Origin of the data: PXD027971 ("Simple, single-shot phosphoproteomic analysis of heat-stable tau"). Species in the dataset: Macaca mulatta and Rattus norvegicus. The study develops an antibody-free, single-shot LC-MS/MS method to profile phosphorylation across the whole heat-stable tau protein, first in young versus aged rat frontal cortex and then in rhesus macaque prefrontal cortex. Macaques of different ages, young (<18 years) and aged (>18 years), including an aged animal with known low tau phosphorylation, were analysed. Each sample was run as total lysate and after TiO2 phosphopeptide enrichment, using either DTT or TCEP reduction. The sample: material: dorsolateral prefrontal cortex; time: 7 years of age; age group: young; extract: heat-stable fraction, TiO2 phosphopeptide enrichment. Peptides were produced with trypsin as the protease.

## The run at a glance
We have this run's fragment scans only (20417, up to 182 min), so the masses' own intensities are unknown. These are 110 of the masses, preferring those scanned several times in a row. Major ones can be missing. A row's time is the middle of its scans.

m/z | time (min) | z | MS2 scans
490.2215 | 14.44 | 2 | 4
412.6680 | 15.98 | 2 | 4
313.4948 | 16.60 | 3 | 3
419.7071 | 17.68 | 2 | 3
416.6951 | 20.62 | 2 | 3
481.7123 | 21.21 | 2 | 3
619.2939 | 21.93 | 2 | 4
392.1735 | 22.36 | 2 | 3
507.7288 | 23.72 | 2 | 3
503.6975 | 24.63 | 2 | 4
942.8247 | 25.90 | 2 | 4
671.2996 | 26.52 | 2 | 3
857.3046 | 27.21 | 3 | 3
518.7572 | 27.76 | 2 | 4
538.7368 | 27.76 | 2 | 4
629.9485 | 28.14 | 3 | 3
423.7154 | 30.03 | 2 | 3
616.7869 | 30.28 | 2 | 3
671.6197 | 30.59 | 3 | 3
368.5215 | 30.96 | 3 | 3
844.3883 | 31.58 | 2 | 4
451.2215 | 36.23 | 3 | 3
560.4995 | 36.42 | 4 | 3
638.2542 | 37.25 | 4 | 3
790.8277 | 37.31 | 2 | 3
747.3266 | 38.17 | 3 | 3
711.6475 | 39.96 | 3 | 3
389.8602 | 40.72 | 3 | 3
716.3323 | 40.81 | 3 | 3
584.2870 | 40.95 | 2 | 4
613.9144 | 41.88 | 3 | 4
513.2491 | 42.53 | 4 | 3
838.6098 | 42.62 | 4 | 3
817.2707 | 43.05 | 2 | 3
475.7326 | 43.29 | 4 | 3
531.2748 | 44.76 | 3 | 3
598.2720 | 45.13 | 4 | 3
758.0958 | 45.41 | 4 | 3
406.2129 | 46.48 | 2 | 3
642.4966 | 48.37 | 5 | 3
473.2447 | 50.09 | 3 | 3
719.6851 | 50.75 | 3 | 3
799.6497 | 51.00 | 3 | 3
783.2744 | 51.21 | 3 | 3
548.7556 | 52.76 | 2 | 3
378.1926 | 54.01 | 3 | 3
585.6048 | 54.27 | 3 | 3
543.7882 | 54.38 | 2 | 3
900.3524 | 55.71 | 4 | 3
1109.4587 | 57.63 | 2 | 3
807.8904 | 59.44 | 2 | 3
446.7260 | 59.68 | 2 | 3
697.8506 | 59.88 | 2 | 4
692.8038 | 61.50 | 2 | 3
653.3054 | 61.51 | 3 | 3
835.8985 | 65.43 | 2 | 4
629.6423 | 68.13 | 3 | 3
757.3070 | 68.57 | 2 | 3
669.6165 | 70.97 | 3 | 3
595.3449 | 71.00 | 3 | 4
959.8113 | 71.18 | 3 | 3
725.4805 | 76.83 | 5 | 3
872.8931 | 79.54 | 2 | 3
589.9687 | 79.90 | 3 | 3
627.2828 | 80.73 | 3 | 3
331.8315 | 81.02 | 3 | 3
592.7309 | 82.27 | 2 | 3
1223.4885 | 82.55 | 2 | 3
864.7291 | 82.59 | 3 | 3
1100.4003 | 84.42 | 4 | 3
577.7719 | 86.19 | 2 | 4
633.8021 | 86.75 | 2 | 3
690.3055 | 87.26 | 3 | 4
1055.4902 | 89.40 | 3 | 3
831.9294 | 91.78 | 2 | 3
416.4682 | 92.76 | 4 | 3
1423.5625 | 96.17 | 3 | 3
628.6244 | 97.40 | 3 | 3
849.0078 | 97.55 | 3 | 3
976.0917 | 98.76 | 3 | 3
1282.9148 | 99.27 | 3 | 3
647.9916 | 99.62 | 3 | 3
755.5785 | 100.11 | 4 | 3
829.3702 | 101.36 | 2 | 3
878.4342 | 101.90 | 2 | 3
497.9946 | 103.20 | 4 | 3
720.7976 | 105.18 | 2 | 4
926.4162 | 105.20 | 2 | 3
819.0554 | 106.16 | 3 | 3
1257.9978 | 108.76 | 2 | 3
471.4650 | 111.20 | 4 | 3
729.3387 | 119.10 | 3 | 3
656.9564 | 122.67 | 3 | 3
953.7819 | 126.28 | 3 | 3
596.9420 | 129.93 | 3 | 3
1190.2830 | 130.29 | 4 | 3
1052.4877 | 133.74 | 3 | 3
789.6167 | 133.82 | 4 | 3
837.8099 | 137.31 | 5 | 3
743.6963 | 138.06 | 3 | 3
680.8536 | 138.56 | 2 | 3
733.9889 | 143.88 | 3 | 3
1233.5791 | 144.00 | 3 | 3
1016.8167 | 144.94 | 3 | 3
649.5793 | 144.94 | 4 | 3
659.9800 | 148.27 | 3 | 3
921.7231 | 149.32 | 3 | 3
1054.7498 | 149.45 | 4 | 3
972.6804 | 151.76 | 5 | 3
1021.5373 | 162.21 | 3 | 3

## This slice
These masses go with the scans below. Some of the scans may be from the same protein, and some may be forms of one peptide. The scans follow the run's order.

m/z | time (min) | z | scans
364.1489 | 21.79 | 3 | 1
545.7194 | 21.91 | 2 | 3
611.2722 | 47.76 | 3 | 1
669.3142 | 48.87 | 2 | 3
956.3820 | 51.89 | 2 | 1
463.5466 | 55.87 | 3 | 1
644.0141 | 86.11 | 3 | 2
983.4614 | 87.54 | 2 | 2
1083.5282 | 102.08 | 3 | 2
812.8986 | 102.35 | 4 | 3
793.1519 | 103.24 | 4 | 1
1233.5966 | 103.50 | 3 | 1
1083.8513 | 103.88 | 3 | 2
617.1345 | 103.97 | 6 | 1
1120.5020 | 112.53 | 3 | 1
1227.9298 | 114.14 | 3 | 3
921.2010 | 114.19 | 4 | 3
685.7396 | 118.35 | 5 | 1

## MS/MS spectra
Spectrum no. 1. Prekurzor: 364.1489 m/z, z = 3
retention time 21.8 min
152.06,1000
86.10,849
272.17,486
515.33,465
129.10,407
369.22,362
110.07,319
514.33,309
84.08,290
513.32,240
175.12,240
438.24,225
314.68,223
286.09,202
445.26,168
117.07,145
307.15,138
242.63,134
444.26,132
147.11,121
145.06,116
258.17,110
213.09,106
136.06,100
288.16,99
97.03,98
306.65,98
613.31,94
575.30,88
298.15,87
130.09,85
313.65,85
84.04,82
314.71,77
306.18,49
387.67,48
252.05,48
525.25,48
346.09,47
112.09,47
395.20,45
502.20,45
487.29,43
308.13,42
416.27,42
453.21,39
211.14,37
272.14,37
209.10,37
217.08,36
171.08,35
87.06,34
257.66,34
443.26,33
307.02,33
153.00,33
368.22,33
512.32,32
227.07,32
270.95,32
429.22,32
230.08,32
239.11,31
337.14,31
Ion assignments: [(175.12, "y1"), (272.17, "y2"), (369.22, "y3"), (337.14, "y5(2+)"), (387.67, "y6(2+)"), (502.20, "y9(2+)"), (145.06, "b2"), (438.24, "y4-H3PO4"), (575.30, "y5-H3PO4"), (288.16, "y5-H3PO4(2+)"), (453.21, "y9-H3PO4(2+)"), (117.07, "a2"), (230.08, "internal GGD"), (110.07, "imm. H"), (112.09, "imm. R-NH3")]
Likeliest peptide: SGGDTHS(+79.97)PPR
ID confidence: confident

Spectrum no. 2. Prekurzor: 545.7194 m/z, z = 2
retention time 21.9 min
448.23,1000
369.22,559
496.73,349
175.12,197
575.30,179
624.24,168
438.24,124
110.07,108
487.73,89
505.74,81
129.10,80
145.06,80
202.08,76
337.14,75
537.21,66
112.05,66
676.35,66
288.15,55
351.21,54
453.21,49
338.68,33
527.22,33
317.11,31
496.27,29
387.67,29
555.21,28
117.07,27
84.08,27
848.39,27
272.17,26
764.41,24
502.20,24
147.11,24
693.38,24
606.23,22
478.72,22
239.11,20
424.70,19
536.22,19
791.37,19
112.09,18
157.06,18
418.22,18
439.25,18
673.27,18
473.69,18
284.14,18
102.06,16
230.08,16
Same neutral mass as scan 1, at another charge and at about the same time. The peaks in common include that scan's b2, y1, y2, y3, y5(2+), y6(2+) and y9(2+).
Ion assignments: [(175.12, "y1"), (272.17, "y2"), (369.22, "y3"), (536.22, "y4"), (673.27, "y5"), (337.14, "y5(2+)"), (387.67, "y6(2+)"), (473.69, "y8(2+)"), (502.20, "y9(2+)"), (145.06, "b2"), (202.08, "b3"), (317.11, "b4"), (555.21, "b6"), (351.21, "y3-H2O"), (438.24, "y4-H3PO4"), (575.30, "y5-H3PO4"), (288.15, "y5-H3PO4(2+)"), (676.35, "y6-H3PO4"), (338.68, "y6-H3PO4(2+)"), (791.37, "y7-H3PO4"), (848.39, "y8-H3PO4"), (424.70, "y8-H3PO4(2+)"), (453.21, "y9-H3PO4(2+)"), (624.24, "b7-H3PO4"), (117.07, "a2"), (527.22, "a6"), (496.73, "precursor-H3PO4(2+)"), (537.21, "precursor-NH3(2+)"), (230.08, "internal GGD"), (239.11, "internal TH"), (110.07, "imm. H"), (112.09, "imm. R-NH3")]
Likeliest peptide: SGGDTHS(+79.97)PPR
ID confidence: confident

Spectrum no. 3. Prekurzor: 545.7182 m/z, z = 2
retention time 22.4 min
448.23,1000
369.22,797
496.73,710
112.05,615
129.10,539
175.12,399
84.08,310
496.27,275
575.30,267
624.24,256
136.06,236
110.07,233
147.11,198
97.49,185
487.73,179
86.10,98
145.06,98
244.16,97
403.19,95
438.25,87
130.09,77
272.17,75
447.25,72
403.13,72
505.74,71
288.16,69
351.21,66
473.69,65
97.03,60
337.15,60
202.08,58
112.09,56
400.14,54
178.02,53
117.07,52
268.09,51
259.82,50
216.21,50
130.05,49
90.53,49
Same precursor as scan 2. The peaks in common include that scan's b2, b3, y1, y2, y3, y5(2+) and y8(2+).
Ion assignments: [(175.12, "y1"), (272.17, "y2"), (369.22, "y3"), (337.15, "y5(2+)"), (473.69, "y8(2+)"), (145.06, "b2"), (202.08, "b3"), (351.21, "y3-H2O"), (438.25, "y4-H3PO4"), (575.30, "y5-H3PO4"), (288.16, "y5-H3PO4(2+)"), (400.14, "b5-H2O"), (624.24, "b7-H3PO4"), (117.07, "a2"), (496.73, "precursor-H3PO4(2+)"), (110.07, "imm. H"), (112.09, "imm. R-NH3")]
Likeliest peptide: SGGDTHS(+79.97)PPR
ID confidence: confident

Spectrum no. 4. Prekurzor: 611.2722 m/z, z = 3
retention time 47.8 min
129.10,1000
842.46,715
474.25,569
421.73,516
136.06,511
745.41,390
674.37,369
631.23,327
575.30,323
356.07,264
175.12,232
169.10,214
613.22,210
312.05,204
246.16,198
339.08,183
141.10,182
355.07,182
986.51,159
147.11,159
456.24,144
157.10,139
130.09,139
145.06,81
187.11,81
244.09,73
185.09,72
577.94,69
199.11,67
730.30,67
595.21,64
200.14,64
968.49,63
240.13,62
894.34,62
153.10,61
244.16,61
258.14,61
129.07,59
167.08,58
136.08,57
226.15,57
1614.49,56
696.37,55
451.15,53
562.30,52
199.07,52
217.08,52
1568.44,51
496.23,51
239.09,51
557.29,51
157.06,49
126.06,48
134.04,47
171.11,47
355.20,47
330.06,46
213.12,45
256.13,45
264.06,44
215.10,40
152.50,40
Ion assignments: [(147.11, "y1"), (474.25, "y4"), (575.30, "y5"), (674.37, "y6"), (745.41, "y7"), (842.46, "y8"), (421.73, "y8(2+)"), (986.51, "y10"), (129.10, "y1-H2O"), (130.09, "y1-NH3"), (258.14, "y2-H2O"), (456.24, "y4-H2O"), (557.29, "y5-H2O"), (157.06, "b2-H3PO4"), (244.09, "b3-H3PO4"), (256.13, "internal SPA"), (355.20, "internal SPAV")]
Likeliest peptide: SS(+79.97)SSSSSGVGSPAVTPTEK
ID confidence: unlikely
Other candidates: S(+79.97)SSSSSSGVGSPAVTPTEK - unlikely; SSSSSS(+79.97)SGVGSPAVTPTEK - unlikely; SSS(+79.97)SSSSGVGSPAVTPTEK - unlikely
The doubt is over which residue is modified.

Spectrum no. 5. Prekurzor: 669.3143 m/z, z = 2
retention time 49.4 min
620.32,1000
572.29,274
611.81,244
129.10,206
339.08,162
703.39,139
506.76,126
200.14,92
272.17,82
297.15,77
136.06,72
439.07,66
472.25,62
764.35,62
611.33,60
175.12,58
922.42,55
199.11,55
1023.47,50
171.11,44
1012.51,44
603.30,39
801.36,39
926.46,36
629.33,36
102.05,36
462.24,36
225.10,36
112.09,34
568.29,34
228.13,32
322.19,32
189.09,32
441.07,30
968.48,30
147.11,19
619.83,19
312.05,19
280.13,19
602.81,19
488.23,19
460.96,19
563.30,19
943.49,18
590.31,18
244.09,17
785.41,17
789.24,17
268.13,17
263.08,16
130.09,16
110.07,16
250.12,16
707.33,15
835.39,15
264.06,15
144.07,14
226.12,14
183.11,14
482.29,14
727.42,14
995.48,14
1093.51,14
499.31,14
Ion assignments: [(175.12, "y1"), (272.17, "y2"), (499.31, "y4"), (727.42, "y6"), (943.49, "y8"), (472.25, "y8(2+)"), (228.13, "b2"), (482.29, "y4-NH3"), (926.46, "y8-NH3"), (1012.51, "y9-H3PO4"), (506.76, "y9-H3PO4(2+)"), (563.30, "y10-H3PO4(2+)"), (297.15, "b3-H3PO4"), (968.48, "b9-H3PO4"), (200.14, "a2"), (620.32, "precursor-H3PO4(2+)"), (171.11, "internal VA"), (102.05, "imm. E"), (112.09, "imm. R-NH3")]
Likeliest peptide: NLS(+79.97)SEEVARPR
ID confidence: confident

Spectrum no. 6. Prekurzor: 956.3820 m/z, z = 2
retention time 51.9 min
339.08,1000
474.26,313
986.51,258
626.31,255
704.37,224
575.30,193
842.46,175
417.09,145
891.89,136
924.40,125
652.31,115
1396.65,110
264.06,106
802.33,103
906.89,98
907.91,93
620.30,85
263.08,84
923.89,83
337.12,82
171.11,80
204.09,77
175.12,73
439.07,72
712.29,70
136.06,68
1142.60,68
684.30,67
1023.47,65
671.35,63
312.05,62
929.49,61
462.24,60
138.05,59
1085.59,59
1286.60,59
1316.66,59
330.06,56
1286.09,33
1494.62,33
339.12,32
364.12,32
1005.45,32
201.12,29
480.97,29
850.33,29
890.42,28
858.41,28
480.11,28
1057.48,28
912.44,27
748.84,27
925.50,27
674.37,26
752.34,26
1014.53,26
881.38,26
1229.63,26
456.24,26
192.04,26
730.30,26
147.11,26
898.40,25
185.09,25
Ion assignments: [(147.11, "y1"), (474.26, "y4"), (575.30, "y5"), (674.37, "y6"), (842.46, "y8"), (929.49, "y9"), (986.51, "y10"), (1085.59, "y11"), (1142.60, "y12"), (1229.63, "y13"), (1316.66, "y14"), (456.24, "y4-H2O")]
Likeliest peptide: S(+79.97)SSSS(+79.97)SSGVGSPAVTPTEK
ID confidence: unlikely
Other candidates: S(+79.97)SSS(+79.97)SSSGVGSPAVTPTEK - unlikely; S(+79.97)SS(+79.97)SSSSGVGSPAVTPTEK - unlikely; S(+79.97)S(+79.97)SSSSSGVGSPAVTPTEK - unlikely
The doubt is over which residue is modified.

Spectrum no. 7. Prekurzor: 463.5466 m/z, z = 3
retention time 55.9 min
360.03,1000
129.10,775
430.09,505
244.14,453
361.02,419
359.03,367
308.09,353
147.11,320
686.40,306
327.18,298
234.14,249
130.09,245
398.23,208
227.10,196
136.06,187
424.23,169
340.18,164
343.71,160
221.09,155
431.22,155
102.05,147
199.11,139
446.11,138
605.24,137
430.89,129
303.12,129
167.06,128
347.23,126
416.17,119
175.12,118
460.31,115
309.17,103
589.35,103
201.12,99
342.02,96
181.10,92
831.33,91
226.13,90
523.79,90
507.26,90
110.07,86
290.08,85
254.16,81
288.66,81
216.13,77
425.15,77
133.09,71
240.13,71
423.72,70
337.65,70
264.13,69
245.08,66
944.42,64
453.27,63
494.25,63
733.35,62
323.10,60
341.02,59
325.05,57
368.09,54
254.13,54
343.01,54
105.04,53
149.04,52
Ion assignments: [(147.11, "y1"), (234.14, "y2"), (347.23, "y3"), (460.31, "y4"), (589.35, "y5"), (686.40, "y6"), (343.71, "y6(2+)"), (244.14, "b2"), (425.15, "b3"), (129.10, "y1-H2O"), (130.09, "y1-NH3"), (216.13, "y2-H2O"), (226.13, "b2-H2O"), (327.18, "b3-H3PO4"), (424.23, "b4-H3PO4"), (605.24, "b5-H3PO4"), (303.12, "b5-H3PO4(2+)"), (831.33, "b7-H3PO4"), (416.17, "b7-H3PO4(2+)"), (944.42, "b8-H3PO4"), (430.89, "precursor-H3PO4(3+)"), (340.18, "internal PEL"), (453.27, "internal PELI"), (102.05, "imm. E"), (431.22, "precursor-H3PO4(3+) iso1")]
Likeliest peptide: RST(+79.97)PT(+79.97)PELISK
ID confidence: probable
Other candidates: RS(+79.97)TPT(+79.97)PELISK - unlikely
The doubt is over which residue is modified.

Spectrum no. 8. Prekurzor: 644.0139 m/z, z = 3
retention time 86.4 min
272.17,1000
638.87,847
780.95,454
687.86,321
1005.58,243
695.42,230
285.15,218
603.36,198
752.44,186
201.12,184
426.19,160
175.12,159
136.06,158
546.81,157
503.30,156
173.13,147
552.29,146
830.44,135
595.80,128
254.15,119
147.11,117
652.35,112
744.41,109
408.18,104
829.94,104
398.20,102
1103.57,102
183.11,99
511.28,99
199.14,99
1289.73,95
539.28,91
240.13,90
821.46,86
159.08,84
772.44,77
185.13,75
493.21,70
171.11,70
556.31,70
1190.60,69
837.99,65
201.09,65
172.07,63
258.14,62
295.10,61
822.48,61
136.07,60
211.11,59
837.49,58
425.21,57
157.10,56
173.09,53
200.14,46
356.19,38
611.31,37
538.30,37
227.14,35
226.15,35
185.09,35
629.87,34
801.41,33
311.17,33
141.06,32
Ion assignments: [(175.12, "y1"), (272.17, "y2"), (1103.57, "y9"), (552.29, "y9(2+)"), (1190.60, "y10"), (595.80, "y10(2+)"), (652.35, "y11(2+)"), (687.86, "y12(2+)"), (744.41, "y13(2+)"), (159.08, "b2"), (556.31, "b6"), (829.94, "b16(2+)"), (1005.58, "y9-H3PO4"), (503.30, "y9-H3PO4(2+)"), (546.81, "y10-H3PO4(2+)"), (603.36, "y11-H3PO4(2+)"), (638.87, "y12-H3PO4(2+)"), (695.42, "y13-H3PO4(2+)"), (752.44, "y14-H3PO4(2+)"), (837.49, "y16-H3PO4(2+)"), (141.06, "b2-H2O"), (254.15, "b3-H2O"), (311.17, "b4-H2O"), (425.21, "b5-H2O"), (426.19, "b5-NH3"), (538.30, "b6-H2O"), (539.28, "b6-NH3"), (780.95, "b16-H3PO4(2+)"), (157.10, "internal SP-CO"), (171.11, "internal IG"), (172.07, "internal GN"), (173.13, "internal SI-CO"), (183.11, "internal SI-H2O"), (185.09, "internal SP"), (185.13, "internal IA"), (201.12, "internal SI"), (240.13, "internal SIG-H2O"), (258.14, "internal SIG"), (285.15, "internal IGN"), (356.19, "internal GNIA"), (830.44, "b16(2+) iso1"), (837.99, "y16-H3PO4(2+) iso1")]
Likeliest peptide: ASIGNIALSPSPVRKS(+79.97)PR
ID confidence: likely
Other candidates: ASIGNIALSPS(+79.97)PVRKSPR - unlikely
The doubt is over which residue is modified.

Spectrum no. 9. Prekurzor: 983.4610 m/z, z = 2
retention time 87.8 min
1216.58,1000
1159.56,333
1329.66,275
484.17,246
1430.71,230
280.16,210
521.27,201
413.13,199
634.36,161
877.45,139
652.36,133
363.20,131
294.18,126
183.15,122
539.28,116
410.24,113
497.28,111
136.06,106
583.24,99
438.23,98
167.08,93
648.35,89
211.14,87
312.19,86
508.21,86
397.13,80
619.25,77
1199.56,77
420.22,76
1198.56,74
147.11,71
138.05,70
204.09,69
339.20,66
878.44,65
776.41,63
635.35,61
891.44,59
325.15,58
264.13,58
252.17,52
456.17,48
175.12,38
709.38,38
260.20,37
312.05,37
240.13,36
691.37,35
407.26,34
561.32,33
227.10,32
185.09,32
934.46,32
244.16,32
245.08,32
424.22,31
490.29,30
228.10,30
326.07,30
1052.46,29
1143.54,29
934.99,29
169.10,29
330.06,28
Ion assignments: [(147.11, "y1"), (260.20, "y2"), (490.29, "y4"), (561.32, "y5"), (648.35, "y6"), (776.41, "y7"), (891.44, "y8"), (1159.56, "y11"), (1216.58, "y12"), (1329.66, "y13"), (1430.71, "y14"), (326.07, "b3"), (1198.56, "y12-H2O"), (1199.56, "y12-NH3"), (228.10, "b3-H3PO4"), (325.15, "b4-H3PO4"), (438.23, "b5-H3PO4"), (539.28, "b6-H3PO4"), (619.25, "b6-H2O"), (652.36, "b7-H3PO4"), (709.38, "b8-H3PO4"), (934.46, "precursor-H3PO4(2+)"), (183.15, "internal PL-CO"), (211.14, "internal PL"), (294.18, "internal PLT-H2O"), (312.19, "internal PLT")]
Likeliest peptide: TGS(+79.97)PLTIGPGNDQSATEIK
ID confidence: probable
Other candidates: T(+79.97)GSPLTIGPGNDQSATEIK - unlikely
The doubt is over which residue is modified.

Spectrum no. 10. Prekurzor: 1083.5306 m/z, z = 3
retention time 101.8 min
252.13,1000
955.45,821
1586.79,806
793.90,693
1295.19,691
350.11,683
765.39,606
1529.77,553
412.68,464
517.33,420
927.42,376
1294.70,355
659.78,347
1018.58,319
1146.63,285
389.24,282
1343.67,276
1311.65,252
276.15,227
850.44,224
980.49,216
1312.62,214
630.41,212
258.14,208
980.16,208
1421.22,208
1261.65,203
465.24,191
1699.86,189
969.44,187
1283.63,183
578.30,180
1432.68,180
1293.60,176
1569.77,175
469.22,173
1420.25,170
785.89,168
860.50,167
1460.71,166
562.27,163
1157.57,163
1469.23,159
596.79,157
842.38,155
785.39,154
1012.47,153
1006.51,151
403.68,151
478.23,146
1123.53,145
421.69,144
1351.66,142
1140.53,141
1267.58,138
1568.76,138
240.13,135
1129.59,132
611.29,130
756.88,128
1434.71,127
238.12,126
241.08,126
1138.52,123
Ion assignments: [(276.15, "y2"), (389.24, "y3"), (517.33, "y4"), (630.41, "y5"), (860.50, "y7"), (1018.58, "y9"), (1146.63, "y10"), (1261.65, "y11"), (1529.77, "y14"), (765.39, "y14(2+)"), (1586.79, "y15"), (793.90, "y15(2+)"), (1699.86, "y16"), (850.44, "y16(2+)"), (1343.67, "y25(2+)"), (1012.47, "y28(3+)"), (258.14, "y2-H2O"), (1129.59, "y10-NH3"), (756.88, "y14-NH3(2+)"), (1568.76, "y15-H2O"), (1569.77, "y15-NH3"), (785.39, "y15-NH3(2+)"), (1294.70, "y25-H3PO4(2+)"), (1460.71, "y27-H2O(2+)"), (1469.23, "y28-H3PO4(2+)"), (465.24, "b5-H3PO4"), (1140.53, "b11-H3PO4"), (350.11, "internal PAT(+79.97)"), (785.89, "y15-NH3(2+) iso1"), (1295.19, "y25-H3PO4(2+) iso1")]
Likeliest peptide: NVPAT(+79.97)PPRTGS(+79.97)PLTIGPGNDQSATEIKIEK
ID confidence: probable

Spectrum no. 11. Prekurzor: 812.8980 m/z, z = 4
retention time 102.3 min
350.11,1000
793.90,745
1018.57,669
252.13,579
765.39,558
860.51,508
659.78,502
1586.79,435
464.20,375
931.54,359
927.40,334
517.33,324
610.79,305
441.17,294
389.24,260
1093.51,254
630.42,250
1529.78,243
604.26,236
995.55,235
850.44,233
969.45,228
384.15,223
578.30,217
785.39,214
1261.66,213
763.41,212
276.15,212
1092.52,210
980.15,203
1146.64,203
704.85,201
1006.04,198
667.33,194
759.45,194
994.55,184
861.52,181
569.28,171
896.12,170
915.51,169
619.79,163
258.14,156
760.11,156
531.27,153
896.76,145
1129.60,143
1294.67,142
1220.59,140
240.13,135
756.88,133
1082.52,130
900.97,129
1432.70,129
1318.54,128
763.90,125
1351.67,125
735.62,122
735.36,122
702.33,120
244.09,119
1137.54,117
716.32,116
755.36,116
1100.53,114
Same neutral mass as scan 10, at another charge. Recurring here: that scan's y9, y10, y11, y14, y14(2+), y15, y15(2+) and y16(2+).
Ion assignments: [(276.15, "y2"), (389.24, "y3"), (517.33, "y4"), (630.42, "y5"), (759.45, "y6"), (860.51, "y7"), (931.54, "y8"), (1018.57, "y9"), (1146.64, "y10"), (1261.66, "y11"), (1529.78, "y14"), (765.39, "y14(2+)"), (1586.79, "y15"), (793.90, "y15(2+)"), (850.44, "y16(2+)"), (900.97, "y17(2+)"), (1006.04, "y19(2+)"), (896.12, "y25(3+)"), (258.14, "y2-H2O"), (1129.60, "y10-NH3"), (756.88, "y14-NH3(2+)"), (785.39, "y15-NH3(2+)"), (1294.67, "y25-H3PO4(2+)"), (244.09, "internal DQ"), (350.11, "internal PAT(+79.97)"), (384.15, "internal PGND")]
Likeliest peptide: NVPAT(+79.97)PPRTGS(+79.97)PLTIGPGNDQSATEIKIEK
ID confidence: probable
Other candidates: NVPAT(+79.97)PPRT(+79.97)GSPLTIGPGNDQSATEIKIEK - unlikely; NVPATPPRT(+79.97)GS(+79.97)PLTIGPGNDQSATEIKIEK - unlikely
The doubt is over which residue is modified.

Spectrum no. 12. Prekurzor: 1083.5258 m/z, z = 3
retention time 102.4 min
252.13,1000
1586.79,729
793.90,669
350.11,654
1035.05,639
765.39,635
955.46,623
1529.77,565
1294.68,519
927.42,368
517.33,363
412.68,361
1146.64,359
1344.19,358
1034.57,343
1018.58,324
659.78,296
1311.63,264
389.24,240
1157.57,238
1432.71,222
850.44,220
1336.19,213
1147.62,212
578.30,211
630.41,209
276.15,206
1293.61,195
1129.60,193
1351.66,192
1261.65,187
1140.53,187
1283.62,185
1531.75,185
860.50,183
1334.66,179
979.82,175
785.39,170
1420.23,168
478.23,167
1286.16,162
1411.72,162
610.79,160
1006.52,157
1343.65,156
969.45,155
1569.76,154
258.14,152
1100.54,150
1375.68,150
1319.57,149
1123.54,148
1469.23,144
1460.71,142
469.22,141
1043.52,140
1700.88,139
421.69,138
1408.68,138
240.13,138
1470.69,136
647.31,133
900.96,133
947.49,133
Same neutral mass as scan 11, at another charge and at about the same time. Shared peaks include scan 11's y10, y11, y14, y14(2+), y15, y15(2+), y16(2+) and y17(2+).
Ion assignments: [(276.15, "y2"), (389.24, "y3"), (517.33, "y4"), (630.41, "y5"), (860.50, "y7"), (1018.58, "y9"), (1146.64, "y10"), (1261.65, "y11"), (1375.68, "y12"), (1432.71, "y13"), (1529.77, "y14"), (765.39, "y14(2+)"), (1586.79, "y15"), (793.90, "y15(2+)"), (850.44, "y16(2+)"), (900.96, "y17(2+)"), (1343.65, "y25(2+)"), (258.14, "y2-H2O"), (1129.60, "y10-NH3"), (1569.76, "y15-NH3"), (785.39, "y15-NH3(2+)"), (1286.16, "y24-H2O(2+)"), (1294.68, "y25-H3PO4(2+)"), (1334.66, "y25-H2O(2+)"), (1460.71, "y27-H2O(2+)"), (1469.23, "y28-H3PO4(2+)"), (1140.53, "b11-H3PO4"), (350.11, "internal PAT(+79.97)")]
Likeliest peptide: NVPAT(+79.97)PPRTGS(+79.97)PLTIGPGNDQSATEIKIEK
ID confidence: probable
Other candidates: NVPAT(+79.97)PPRT(+79.97)GSPLTIGPGNDQSATEIKIEK - unlikely
The doubt is over which residue is modified.

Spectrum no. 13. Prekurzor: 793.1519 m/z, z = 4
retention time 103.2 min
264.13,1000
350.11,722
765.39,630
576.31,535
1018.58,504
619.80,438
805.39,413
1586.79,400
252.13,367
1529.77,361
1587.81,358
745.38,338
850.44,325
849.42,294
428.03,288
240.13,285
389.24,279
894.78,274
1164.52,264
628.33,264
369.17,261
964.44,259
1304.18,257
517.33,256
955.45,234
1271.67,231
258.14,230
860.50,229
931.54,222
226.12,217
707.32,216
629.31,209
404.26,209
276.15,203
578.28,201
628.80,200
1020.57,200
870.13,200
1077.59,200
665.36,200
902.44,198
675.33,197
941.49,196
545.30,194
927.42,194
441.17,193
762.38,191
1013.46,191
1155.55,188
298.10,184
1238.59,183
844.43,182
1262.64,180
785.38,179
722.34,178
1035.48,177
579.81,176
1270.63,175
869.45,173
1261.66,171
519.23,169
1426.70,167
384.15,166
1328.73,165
Ion assignments: [(276.15, "y2"), (389.24, "y3"), (517.33, "y4"), (860.50, "y7"), (931.54, "y8"), (1018.58, "y9"), (1261.66, "y11"), (1529.77, "y14"), (765.39, "y14(2+)"), (1586.79, "y15"), (850.44, "y16(2+)"), (258.14, "y2-H2O"), (785.38, "y15-NH3(2+)"), (384.15, "internal PGND")]
Likeliest peptide: NVPATPPRTGS(+79.97)PLTIGPGNDQSATEIKIEK as its M+1 isotope
ID confidence: possible
Other candidates: NVPAT(+79.97)PPRTGSPLTIGPGNDQSATEIKIEK as its M+1 isotope - unlikely
The doubt is over which residue is modified.

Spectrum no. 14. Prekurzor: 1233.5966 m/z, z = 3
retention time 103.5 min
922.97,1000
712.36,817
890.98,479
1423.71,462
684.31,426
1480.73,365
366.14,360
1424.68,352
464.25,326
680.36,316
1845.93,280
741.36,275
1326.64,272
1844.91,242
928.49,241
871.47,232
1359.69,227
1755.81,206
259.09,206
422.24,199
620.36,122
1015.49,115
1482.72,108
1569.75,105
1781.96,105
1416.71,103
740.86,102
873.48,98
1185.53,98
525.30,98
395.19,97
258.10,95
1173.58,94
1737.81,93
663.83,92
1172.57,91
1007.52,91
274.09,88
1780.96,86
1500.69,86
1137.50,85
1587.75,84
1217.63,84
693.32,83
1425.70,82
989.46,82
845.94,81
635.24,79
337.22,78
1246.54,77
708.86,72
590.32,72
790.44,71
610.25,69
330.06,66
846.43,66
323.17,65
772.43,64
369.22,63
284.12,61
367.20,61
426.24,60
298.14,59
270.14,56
Ion assignments: [(369.22, "y3"), (426.24, "y4"), (620.36, "y6"), (871.47, "y9"), (928.49, "y10"), (1172.57, "y12"), (1326.64, "y14"), (663.83, "y14(2+)"), (1423.71, "y15"), (712.36, "y15(2+)"), (1480.73, "y16"), (740.86, "y16(2+)"), (845.94, "y18(2+)"), (1844.91, "y20"), (922.97, "y20(2+)"), (989.46, "b9"), (680.36, "y15-CH4SO(2+)"), (525.30, "b5-H3PO4"), (790.44, "b8-H3PO4"), (1217.63, "b12-H3PO4"), (1500.69, "b15-H3PO4"), (1587.75, "b16-H3PO4"), (1755.81, "b18-H3PO4"), (270.14, "internal PAT"), (284.12, "internal PAD"), (323.17, "internal PAPG"), (366.14, "internal VVS(+79.97)"), (422.24, "internal PGPLG"), (464.25, "internal PPATP"), (741.36, "y16(2+) iso1"), (1173.58, "y12 iso1")]
Likeliest peptide: EKVVS(+79.97)PPATPDNPADSPAPGPLGPPGPM(+15.99)GPPGPPGPPR as its M+1 isotope
ID confidence: likely
Other candidates: EKVVSPPAT(+79.97)PDNPADSPAPGPLGPPGPM(+15.99)GPPGPPGPPR as its M+1 isotope - unlikely
The doubt is over which residue is modified.

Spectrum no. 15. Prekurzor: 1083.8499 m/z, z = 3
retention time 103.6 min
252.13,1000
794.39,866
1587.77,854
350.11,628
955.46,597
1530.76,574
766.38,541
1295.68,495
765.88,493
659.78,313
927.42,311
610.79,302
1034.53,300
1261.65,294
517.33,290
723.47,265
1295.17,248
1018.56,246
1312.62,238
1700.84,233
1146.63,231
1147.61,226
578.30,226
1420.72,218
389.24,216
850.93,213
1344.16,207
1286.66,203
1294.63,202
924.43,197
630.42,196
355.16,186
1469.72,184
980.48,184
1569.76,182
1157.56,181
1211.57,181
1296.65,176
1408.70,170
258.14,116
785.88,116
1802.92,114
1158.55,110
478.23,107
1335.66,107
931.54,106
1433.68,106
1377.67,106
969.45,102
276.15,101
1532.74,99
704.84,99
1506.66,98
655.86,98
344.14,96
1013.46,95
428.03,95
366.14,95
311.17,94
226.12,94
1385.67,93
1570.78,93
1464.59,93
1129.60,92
Compared with scan 10, this peptide measures about 0.96 Da heavier. Recurring here: that scan's y2, y3, y4, y5, y9, y10 and y11. Moved by the same mass, divided by the ion's charge: that scan's y14 to 1530.76, y14(2+) to 765.88, y15 to 1587.77, y15(2+) to 794.39, y16 to 1700.84.
Ion assignments: [(276.15, "y2"), (389.24, "y3"), (517.33, "y4"), (630.42, "y5"), (931.54, "y8"), (1018.56, "y9"), (1146.63, "y10"), (1261.65, "y11"), (1433.68, "y13"), (1530.76, "y14"), (765.88, "y14(2+)"), (1587.77, "y15"), (794.39, "y15(2+)"), (1700.84, "y16"), (850.93, "y16(2+)"), (1344.16, "y25(2+)"), (311.17, "b3"), (258.14, "y2-H2O"), (1129.60, "y10-NH3"), (1569.76, "y15-H2O"), (785.88, "y15-NH3(2+)"), (1295.17, "y25-H3PO4(2+)"), (1335.66, "y25-NH3(2+)"), (1385.67, "y26-H3PO4(2+)"), (1469.72, "y28-H3PO4(2+)"), (350.11, "internal PAT(+79.97)"), (766.38, "y14(2+) iso1"), (1295.68, "y25-H3PO4(2+) iso1")]
Likeliest peptide: NVPAT(+79.97)PPRTGSPLT(+79.97)IGPGN(+0.98)DQSATEIKIEK
ID confidence: probable

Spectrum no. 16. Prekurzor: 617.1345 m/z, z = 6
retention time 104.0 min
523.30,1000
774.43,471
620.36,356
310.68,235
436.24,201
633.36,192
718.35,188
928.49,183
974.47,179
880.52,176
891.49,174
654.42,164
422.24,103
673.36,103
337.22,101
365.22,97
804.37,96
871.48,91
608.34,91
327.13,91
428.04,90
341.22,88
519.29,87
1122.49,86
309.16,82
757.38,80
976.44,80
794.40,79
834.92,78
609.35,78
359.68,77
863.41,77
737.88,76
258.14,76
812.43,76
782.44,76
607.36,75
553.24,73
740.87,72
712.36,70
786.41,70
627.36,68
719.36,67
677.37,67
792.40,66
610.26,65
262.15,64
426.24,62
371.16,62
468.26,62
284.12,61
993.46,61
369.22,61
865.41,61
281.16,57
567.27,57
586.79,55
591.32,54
Ion assignments: [(369.22, "y3"), (426.24, "y4"), (523.30, "y5"), (262.15, "y5(2+)"), (620.36, "y6"), (310.68, "y6(2+)"), (677.37, "y7"), (774.43, "y8"), (871.48, "y9"), (436.24, "y9(2+)"), (928.49, "y10"), (586.79, "y12(2+)"), (712.36, "y15(2+)"), (740.87, "y16(2+)"), (258.14, "b2"), (891.49, "b9-H3PO4"), (794.40, "b16-H3PO4(2+)"), (284.12, "internal PAD"), (309.16, "internal GPPG"), (327.13, "internal PDN"), (365.22, "internal PGPL"), (371.16, "internal PADS"), (422.24, "internal PGPLG"), (519.29, "internal PGPLGP"), (553.24, "internal PPGPM(+15.99)G")]
Likeliest peptide: EKVVS(+79.97)PPATPDNPADSPAPGPLGPPGPM(+15.99)GPPGPPGPPR
ID confidence: likely
Other candidates: EKVVSPPAT(+79.97)PDNPADSPAPGPLGPPGPM(+15.99)GPPGPPGPPR - unlikely; EKVVSPPATPDNPADS(+79.97)PAPGPLGPPGPM(+15.99)GPPGPPGPPR - unlikely
The doubt is over which residue is modified.

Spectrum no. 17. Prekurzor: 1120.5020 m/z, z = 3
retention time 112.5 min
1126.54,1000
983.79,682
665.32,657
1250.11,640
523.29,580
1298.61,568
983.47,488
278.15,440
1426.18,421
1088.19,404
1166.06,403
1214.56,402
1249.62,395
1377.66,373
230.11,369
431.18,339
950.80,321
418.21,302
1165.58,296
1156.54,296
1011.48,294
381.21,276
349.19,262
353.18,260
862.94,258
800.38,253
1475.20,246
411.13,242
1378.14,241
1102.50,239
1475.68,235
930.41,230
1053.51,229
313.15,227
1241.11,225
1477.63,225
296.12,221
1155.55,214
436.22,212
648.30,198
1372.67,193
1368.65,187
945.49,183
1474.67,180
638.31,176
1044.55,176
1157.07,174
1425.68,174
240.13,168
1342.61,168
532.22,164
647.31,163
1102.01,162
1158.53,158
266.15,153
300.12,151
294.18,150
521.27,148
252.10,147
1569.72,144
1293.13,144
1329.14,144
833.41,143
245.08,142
Ion assignments: nothing assigned
Likeliest peptide: unidentified

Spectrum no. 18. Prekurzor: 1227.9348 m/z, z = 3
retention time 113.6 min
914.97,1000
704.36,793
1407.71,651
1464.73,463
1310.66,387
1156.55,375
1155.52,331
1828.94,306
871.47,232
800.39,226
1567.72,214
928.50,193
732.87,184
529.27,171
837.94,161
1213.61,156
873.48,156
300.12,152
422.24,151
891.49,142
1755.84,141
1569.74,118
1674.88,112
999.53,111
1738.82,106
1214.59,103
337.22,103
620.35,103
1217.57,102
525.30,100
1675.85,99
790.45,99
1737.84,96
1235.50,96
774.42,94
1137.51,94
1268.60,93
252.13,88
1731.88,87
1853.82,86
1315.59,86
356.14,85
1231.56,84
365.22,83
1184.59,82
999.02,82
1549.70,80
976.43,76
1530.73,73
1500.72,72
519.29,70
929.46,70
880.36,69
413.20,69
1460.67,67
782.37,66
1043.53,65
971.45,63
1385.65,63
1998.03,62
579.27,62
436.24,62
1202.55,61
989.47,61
Ion assignments: [(620.35, "y6"), (774.42, "y8"), (871.47, "y9"), (436.24, "y9(2+)"), (928.50, "y10"), (1213.61, "y13"), (1310.66, "y14"), (1407.71, "y15"), (704.36, "y15(2+)"), (1464.73, "y16"), (732.87, "y16(2+)"), (1674.88, "y18"), (837.94, "y18(2+)"), (1731.88, "y19"), (1828.94, "y20"), (914.97, "y20(2+)"), (999.02, "y22(2+)"), (989.47, "b9"), (1315.59, "b12"), (1853.82, "b18"), (525.30, "b5-H3PO4"), (790.45, "b8-H3PO4"), (891.49, "b9-H3PO4"), (971.45, "b9-H2O"), (1500.72, "b15-H3PO4"), (1755.84, "b18-H3PO4"), (252.13, "internal PGP"), (300.12, "internal DSP"), (365.22, "internal PGPL"), (422.24, "internal PGPLG"), (519.29, "internal PGPLGP"), (579.27, "internal PPATPD"), (999.53, "y22(2+) iso1")]
Likeliest peptide: EKVVS(+79.97)PPATPDNPADSPAPGPLGPPGPMGPPGPPGPPR
ID confidence: probable

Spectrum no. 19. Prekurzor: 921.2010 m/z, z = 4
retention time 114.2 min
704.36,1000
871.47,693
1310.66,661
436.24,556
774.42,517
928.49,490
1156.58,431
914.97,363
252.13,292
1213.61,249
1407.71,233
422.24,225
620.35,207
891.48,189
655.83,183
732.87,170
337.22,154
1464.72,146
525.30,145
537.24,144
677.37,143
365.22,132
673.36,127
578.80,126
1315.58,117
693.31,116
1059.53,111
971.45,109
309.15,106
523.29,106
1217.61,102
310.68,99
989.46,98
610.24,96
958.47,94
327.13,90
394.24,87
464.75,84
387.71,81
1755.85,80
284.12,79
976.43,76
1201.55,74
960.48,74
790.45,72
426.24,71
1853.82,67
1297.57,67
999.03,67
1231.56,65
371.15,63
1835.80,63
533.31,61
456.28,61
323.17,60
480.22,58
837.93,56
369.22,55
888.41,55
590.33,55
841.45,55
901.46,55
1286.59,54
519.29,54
The same neutral mass as scan 18, at another charge. Recurring here: scan 18's y14, y15, y15(2+), y16, y16(2+), y18(2+), y20(2+) and y22(2+).
Ion assignments: [(369.22, "y3"), (523.29, "y5"), (620.35, "y6"), (310.68, "y6(2+)"), (677.37, "y7"), (774.42, "y8"), (387.71, "y8(2+)"), (871.47, "y9"), (436.24, "y9(2+)"), (928.49, "y10"), (464.75, "y10(2+)"), (1059.53, "y11"), (1156.58, "y12"), (578.80, "y12(2+)"), (1213.61, "y13"), (1310.66, "y14"), (655.83, "y14(2+)"), (1407.71, "y15"), (704.36, "y15(2+)"), (1464.72, "y16"), (732.87, "y16(2+)"), (837.93, "y18(2+)"), (914.97, "y20(2+)"), (999.03, "y22(2+)"), (456.28, "b4"), (888.41, "b8"), (989.46, "b9"), (1201.55, "b11"), (1315.58, "b12"), (1853.82, "b18"), (525.30, "b5-H3PO4"), (891.48, "b9-H3PO4"), (971.45, "b9-H2O"), (1217.61, "b12-H3PO4"), (1297.57, "b12-H2O"), (1755.85, "b18-H3PO4"), (1835.80, "b18-H2O"), (252.13, "internal PGP"), (284.12, "internal PAD"), (309.15, "internal GPPG"), (323.17, "internal PAPG"), (327.13, "internal PDN"), (365.22, "internal PGPL"), (371.15, "internal PADS"), (422.24, "internal PGPLG"), (480.22, "internal PPGPM"), (519.29, "internal PGPLGP"), (533.31, "internal PAPGPL"), (537.24, "internal PPGPMG"), (610.24, "internal PDNPAD")]
Likeliest peptide: EKVVS(+79.97)PPATPDNPADSPAPGPLGPPGPMGPPGPPGPPR
ID confidence: confident

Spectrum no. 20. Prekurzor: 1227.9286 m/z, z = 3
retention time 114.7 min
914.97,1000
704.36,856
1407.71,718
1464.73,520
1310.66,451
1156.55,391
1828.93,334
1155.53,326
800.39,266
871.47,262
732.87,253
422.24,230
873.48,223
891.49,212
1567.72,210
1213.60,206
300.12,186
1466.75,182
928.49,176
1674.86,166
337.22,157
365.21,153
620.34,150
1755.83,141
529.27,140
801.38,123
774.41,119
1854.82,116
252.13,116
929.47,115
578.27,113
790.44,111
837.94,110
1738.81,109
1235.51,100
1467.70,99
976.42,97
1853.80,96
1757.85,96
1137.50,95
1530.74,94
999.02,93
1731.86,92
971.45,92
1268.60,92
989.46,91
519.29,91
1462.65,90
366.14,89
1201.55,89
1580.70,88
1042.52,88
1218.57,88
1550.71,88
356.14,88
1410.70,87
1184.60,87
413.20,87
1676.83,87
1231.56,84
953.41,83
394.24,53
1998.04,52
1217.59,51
Same neutral mass as scan 19, in a different charge state and at about the same time. Shared peaks include scan 19's y14, y15, y15(2+), y16, y16(2+), y18(2+), y20(2+) and y22(2+).
Ion assignments: [(620.34, "y6"), (774.41, "y8"), (871.47, "y9"), (928.49, "y10"), (1213.60, "y13"), (1310.66, "y14"), (1407.71, "y15"), (704.36, "y15(2+)"), (1464.73, "y16"), (732.87, "y16(2+)"), (1674.86, "y18"), (837.94, "y18(2+)"), (1828.93, "y20"), (914.97, "y20(2+)"), (999.02, "y22(2+)"), (989.46, "b9"), (1201.55, "b11"), (790.44, "b8-H3PO4"), (891.49, "b9-H3PO4"), (971.45, "b9-H2O"), (1755.83, "b18-H3PO4"), (252.13, "internal PGP"), (300.12, "internal DSP"), (365.21, "internal PGPL"), (366.14, "internal VVS(+79.97)"), (422.24, "internal PGPLG"), (519.29, "internal PGPLGP")]
Likeliest peptide: EKVVS(+79.97)PPATPDNPADSPAPGPLGPPGPMGPPGPPGPPR
ID confidence: probable

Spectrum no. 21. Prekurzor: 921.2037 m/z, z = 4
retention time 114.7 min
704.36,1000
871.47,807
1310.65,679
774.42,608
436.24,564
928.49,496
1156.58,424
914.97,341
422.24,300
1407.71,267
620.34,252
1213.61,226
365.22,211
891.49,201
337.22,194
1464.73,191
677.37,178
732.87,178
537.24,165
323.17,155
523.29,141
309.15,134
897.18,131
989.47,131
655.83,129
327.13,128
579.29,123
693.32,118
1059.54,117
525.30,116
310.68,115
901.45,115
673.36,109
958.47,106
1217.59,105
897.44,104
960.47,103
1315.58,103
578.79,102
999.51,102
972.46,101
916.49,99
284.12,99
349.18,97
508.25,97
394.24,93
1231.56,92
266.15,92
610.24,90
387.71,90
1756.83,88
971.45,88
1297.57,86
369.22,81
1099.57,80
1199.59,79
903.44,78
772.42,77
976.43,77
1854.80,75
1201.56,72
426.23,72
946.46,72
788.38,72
Same neutral mass as scan 18, at another charge. Shared peaks include that scan's y10, y13, y14, y15, y15(2+), y16, y16(2+) and y20(2+).
Ion assignments: [(369.22, "y3"), (523.29, "y5"), (620.34, "y6"), (310.68, "y6(2+)"), (677.37, "y7"), (774.42, "y8"), (387.71, "y8(2+)"), (871.47, "y9"), (436.24, "y9(2+)"), (928.49, "y10"), (1059.54, "y11"), (1156.58, "y12"), (578.79, "y12(2+)"), (1213.61, "y13"), (1310.65, "y14"), (655.83, "y14(2+)"), (1407.71, "y15"), (704.36, "y15(2+)"), (1464.73, "y16"), (732.87, "y16(2+)"), (914.97, "y20(2+)"), (989.47, "b9"), (1315.58, "b12"), (525.30, "b5-H3PO4"), (891.49, "b9-H3PO4"), (971.45, "b9-H2O"), (1297.57, "b12-H2O"), (266.15, "internal PPA"), (284.12, "internal PAD"), (309.15, "internal GPPG"), (323.17, "internal PAPG"), (327.13, "internal PDN"), (349.18, "internal PPGP"), (365.22, "internal PGPL"), (422.24, "internal PGPLG"), (537.24, "internal PPGPMG"), (610.24, "internal PDNPAD"), (579.29, "y12(2+) iso1"), (972.46, "b9-H2O iso1")]
Likeliest peptide: EKVVS(+79.97)PPATPDNPADSPAPGPLGPPGPMGPPGPPGPPR
ID confidence: probable

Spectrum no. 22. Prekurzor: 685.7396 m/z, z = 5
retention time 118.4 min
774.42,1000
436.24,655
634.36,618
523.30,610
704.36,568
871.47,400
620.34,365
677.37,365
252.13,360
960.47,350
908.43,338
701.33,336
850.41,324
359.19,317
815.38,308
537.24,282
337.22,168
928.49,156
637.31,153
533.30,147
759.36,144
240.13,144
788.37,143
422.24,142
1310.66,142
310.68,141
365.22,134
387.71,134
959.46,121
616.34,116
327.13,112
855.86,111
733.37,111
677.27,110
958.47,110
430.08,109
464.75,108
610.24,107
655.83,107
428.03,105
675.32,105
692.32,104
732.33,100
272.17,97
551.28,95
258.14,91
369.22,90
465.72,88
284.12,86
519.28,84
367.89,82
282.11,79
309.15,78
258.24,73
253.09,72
Against scan 20, this peptide measures about 257.10 Da lighter. The peaks in common include that scan's y8, y9, y10, y14 and y15(2+).
Ion assignments: [(272.17, "y2"), (369.22, "y3"), (523.30, "y5"), (310.68, "y6(2+)"), (677.37, "y7"), (774.42, "y8"), (387.71, "y8(2+)"), (871.47, "y9"), (436.24, "y9(2+)"), (928.49, "y10"), (464.75, "y10(2+)"), (1310.66, "y14"), (655.83, "y14(2+)"), (704.36, "y15(2+)"), (732.33, "b7"), (365.22, "b4-H3PO4"), (533.30, "b6-H3PO4"), (634.36, "b7-H3PO4"), (960.47, "b10-H3PO4"), (252.13, "internal PGP"), (284.12, "internal PAD"), (327.13, "internal PDN"), (422.24, "internal PGPLG"), (537.24, "internal PPGPMG"), (610.24, "internal PDNPAD")]
Likeliest peptide: VVS(+79.97)PPATPDNPADSPAPGPLGPPGPMGPPGPPGPPR
ID confidence: probable

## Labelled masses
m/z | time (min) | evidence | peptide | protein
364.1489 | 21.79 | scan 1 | SGGDTHS(+79.97)PPR | SRGAP3
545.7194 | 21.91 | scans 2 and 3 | SGGDTHS(+79.97)PPR | SRGAP3
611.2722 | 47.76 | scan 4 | SS(+79.97)SSSSSGVGSPAVTPTEK (only a guess) | SRGAP3, if the peptide is right
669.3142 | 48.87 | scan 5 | NLS(+79.97)SEEVARPR | SGIP1
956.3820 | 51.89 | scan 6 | S(+79.97)SSSS(+79.97)SSGVGSPAVTPTEK (only a guess) | SRGAP3, if the peptide is right
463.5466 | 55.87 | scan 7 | RST(+79.97)PT(+79.97)PELISK (site uncertain) | SGIP1
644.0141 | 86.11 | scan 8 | ASIGNIALSPSPVRKS(+79.97)PR (site uncertain) | SGIP1
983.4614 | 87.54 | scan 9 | TGS(+79.97)PLTIGPGNDQSATEIK (site uncertain) | SGIP1
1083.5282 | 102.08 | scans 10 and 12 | NVPAT(+79.97)PPRTGS(+79.97)PLTIGPGNDQSATEIKIEK (site uncertain) | SGIP1
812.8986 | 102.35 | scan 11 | NVPAT(+79.97)PPRTGS(+79.97)PLTIGPGNDQSATEIKIEK (site uncertain) | SGIP1
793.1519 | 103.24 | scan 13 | NVPATPPRTGS(+79.97)PLTIGPGNDQSATEIKIEK as its M+1 isotope (site uncertain) | SGIP1
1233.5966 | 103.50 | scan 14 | EKVVS(+79.97)PPATPDNPADSPAPGPLGPPGPM(+15.99)GPPGPPGPPR as its M+1 isotope (site uncertain) | SGIP1
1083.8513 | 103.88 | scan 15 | NVPAT(+79.97)PPRTGSPLT(+79.97)IGPGN(+0.98)DQSATEIKIEK | SGIP1
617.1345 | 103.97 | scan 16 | EKVVS(+79.97)PPATPDNPADSPAPGPLGPPGPM(+15.99)GPPGPPGPPR (site uncertain) | SGIP1
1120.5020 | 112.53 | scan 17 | unknown | -
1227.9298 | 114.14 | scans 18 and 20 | EKVVS(+79.97)PPATPDNPADSPAPGPLGPPGPMGPPGPPGPPR | SGIP1
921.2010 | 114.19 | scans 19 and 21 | EKVVS(+79.97)PPATPDNPADSPAPGPLGPPGPMGPPGPPGPPR | SGIP1
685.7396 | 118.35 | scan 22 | VVS(+79.97)PPATPDNPADSPAPGPLGPPGPMGPPGPPGPPR | SGIP1

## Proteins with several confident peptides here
- Scans 5, 7, 8, 9, 10, 11, 12, 13, 14, 15, 16, 18, 19, 20, 21 and 22: 7 peptides of SH3-containing GRB2-like protein 3-interacting protein 1 (SGIP1, F7HM60). These scans cover residues 141-158, 167-188, 255-284 and 331-368 of its 828 residues.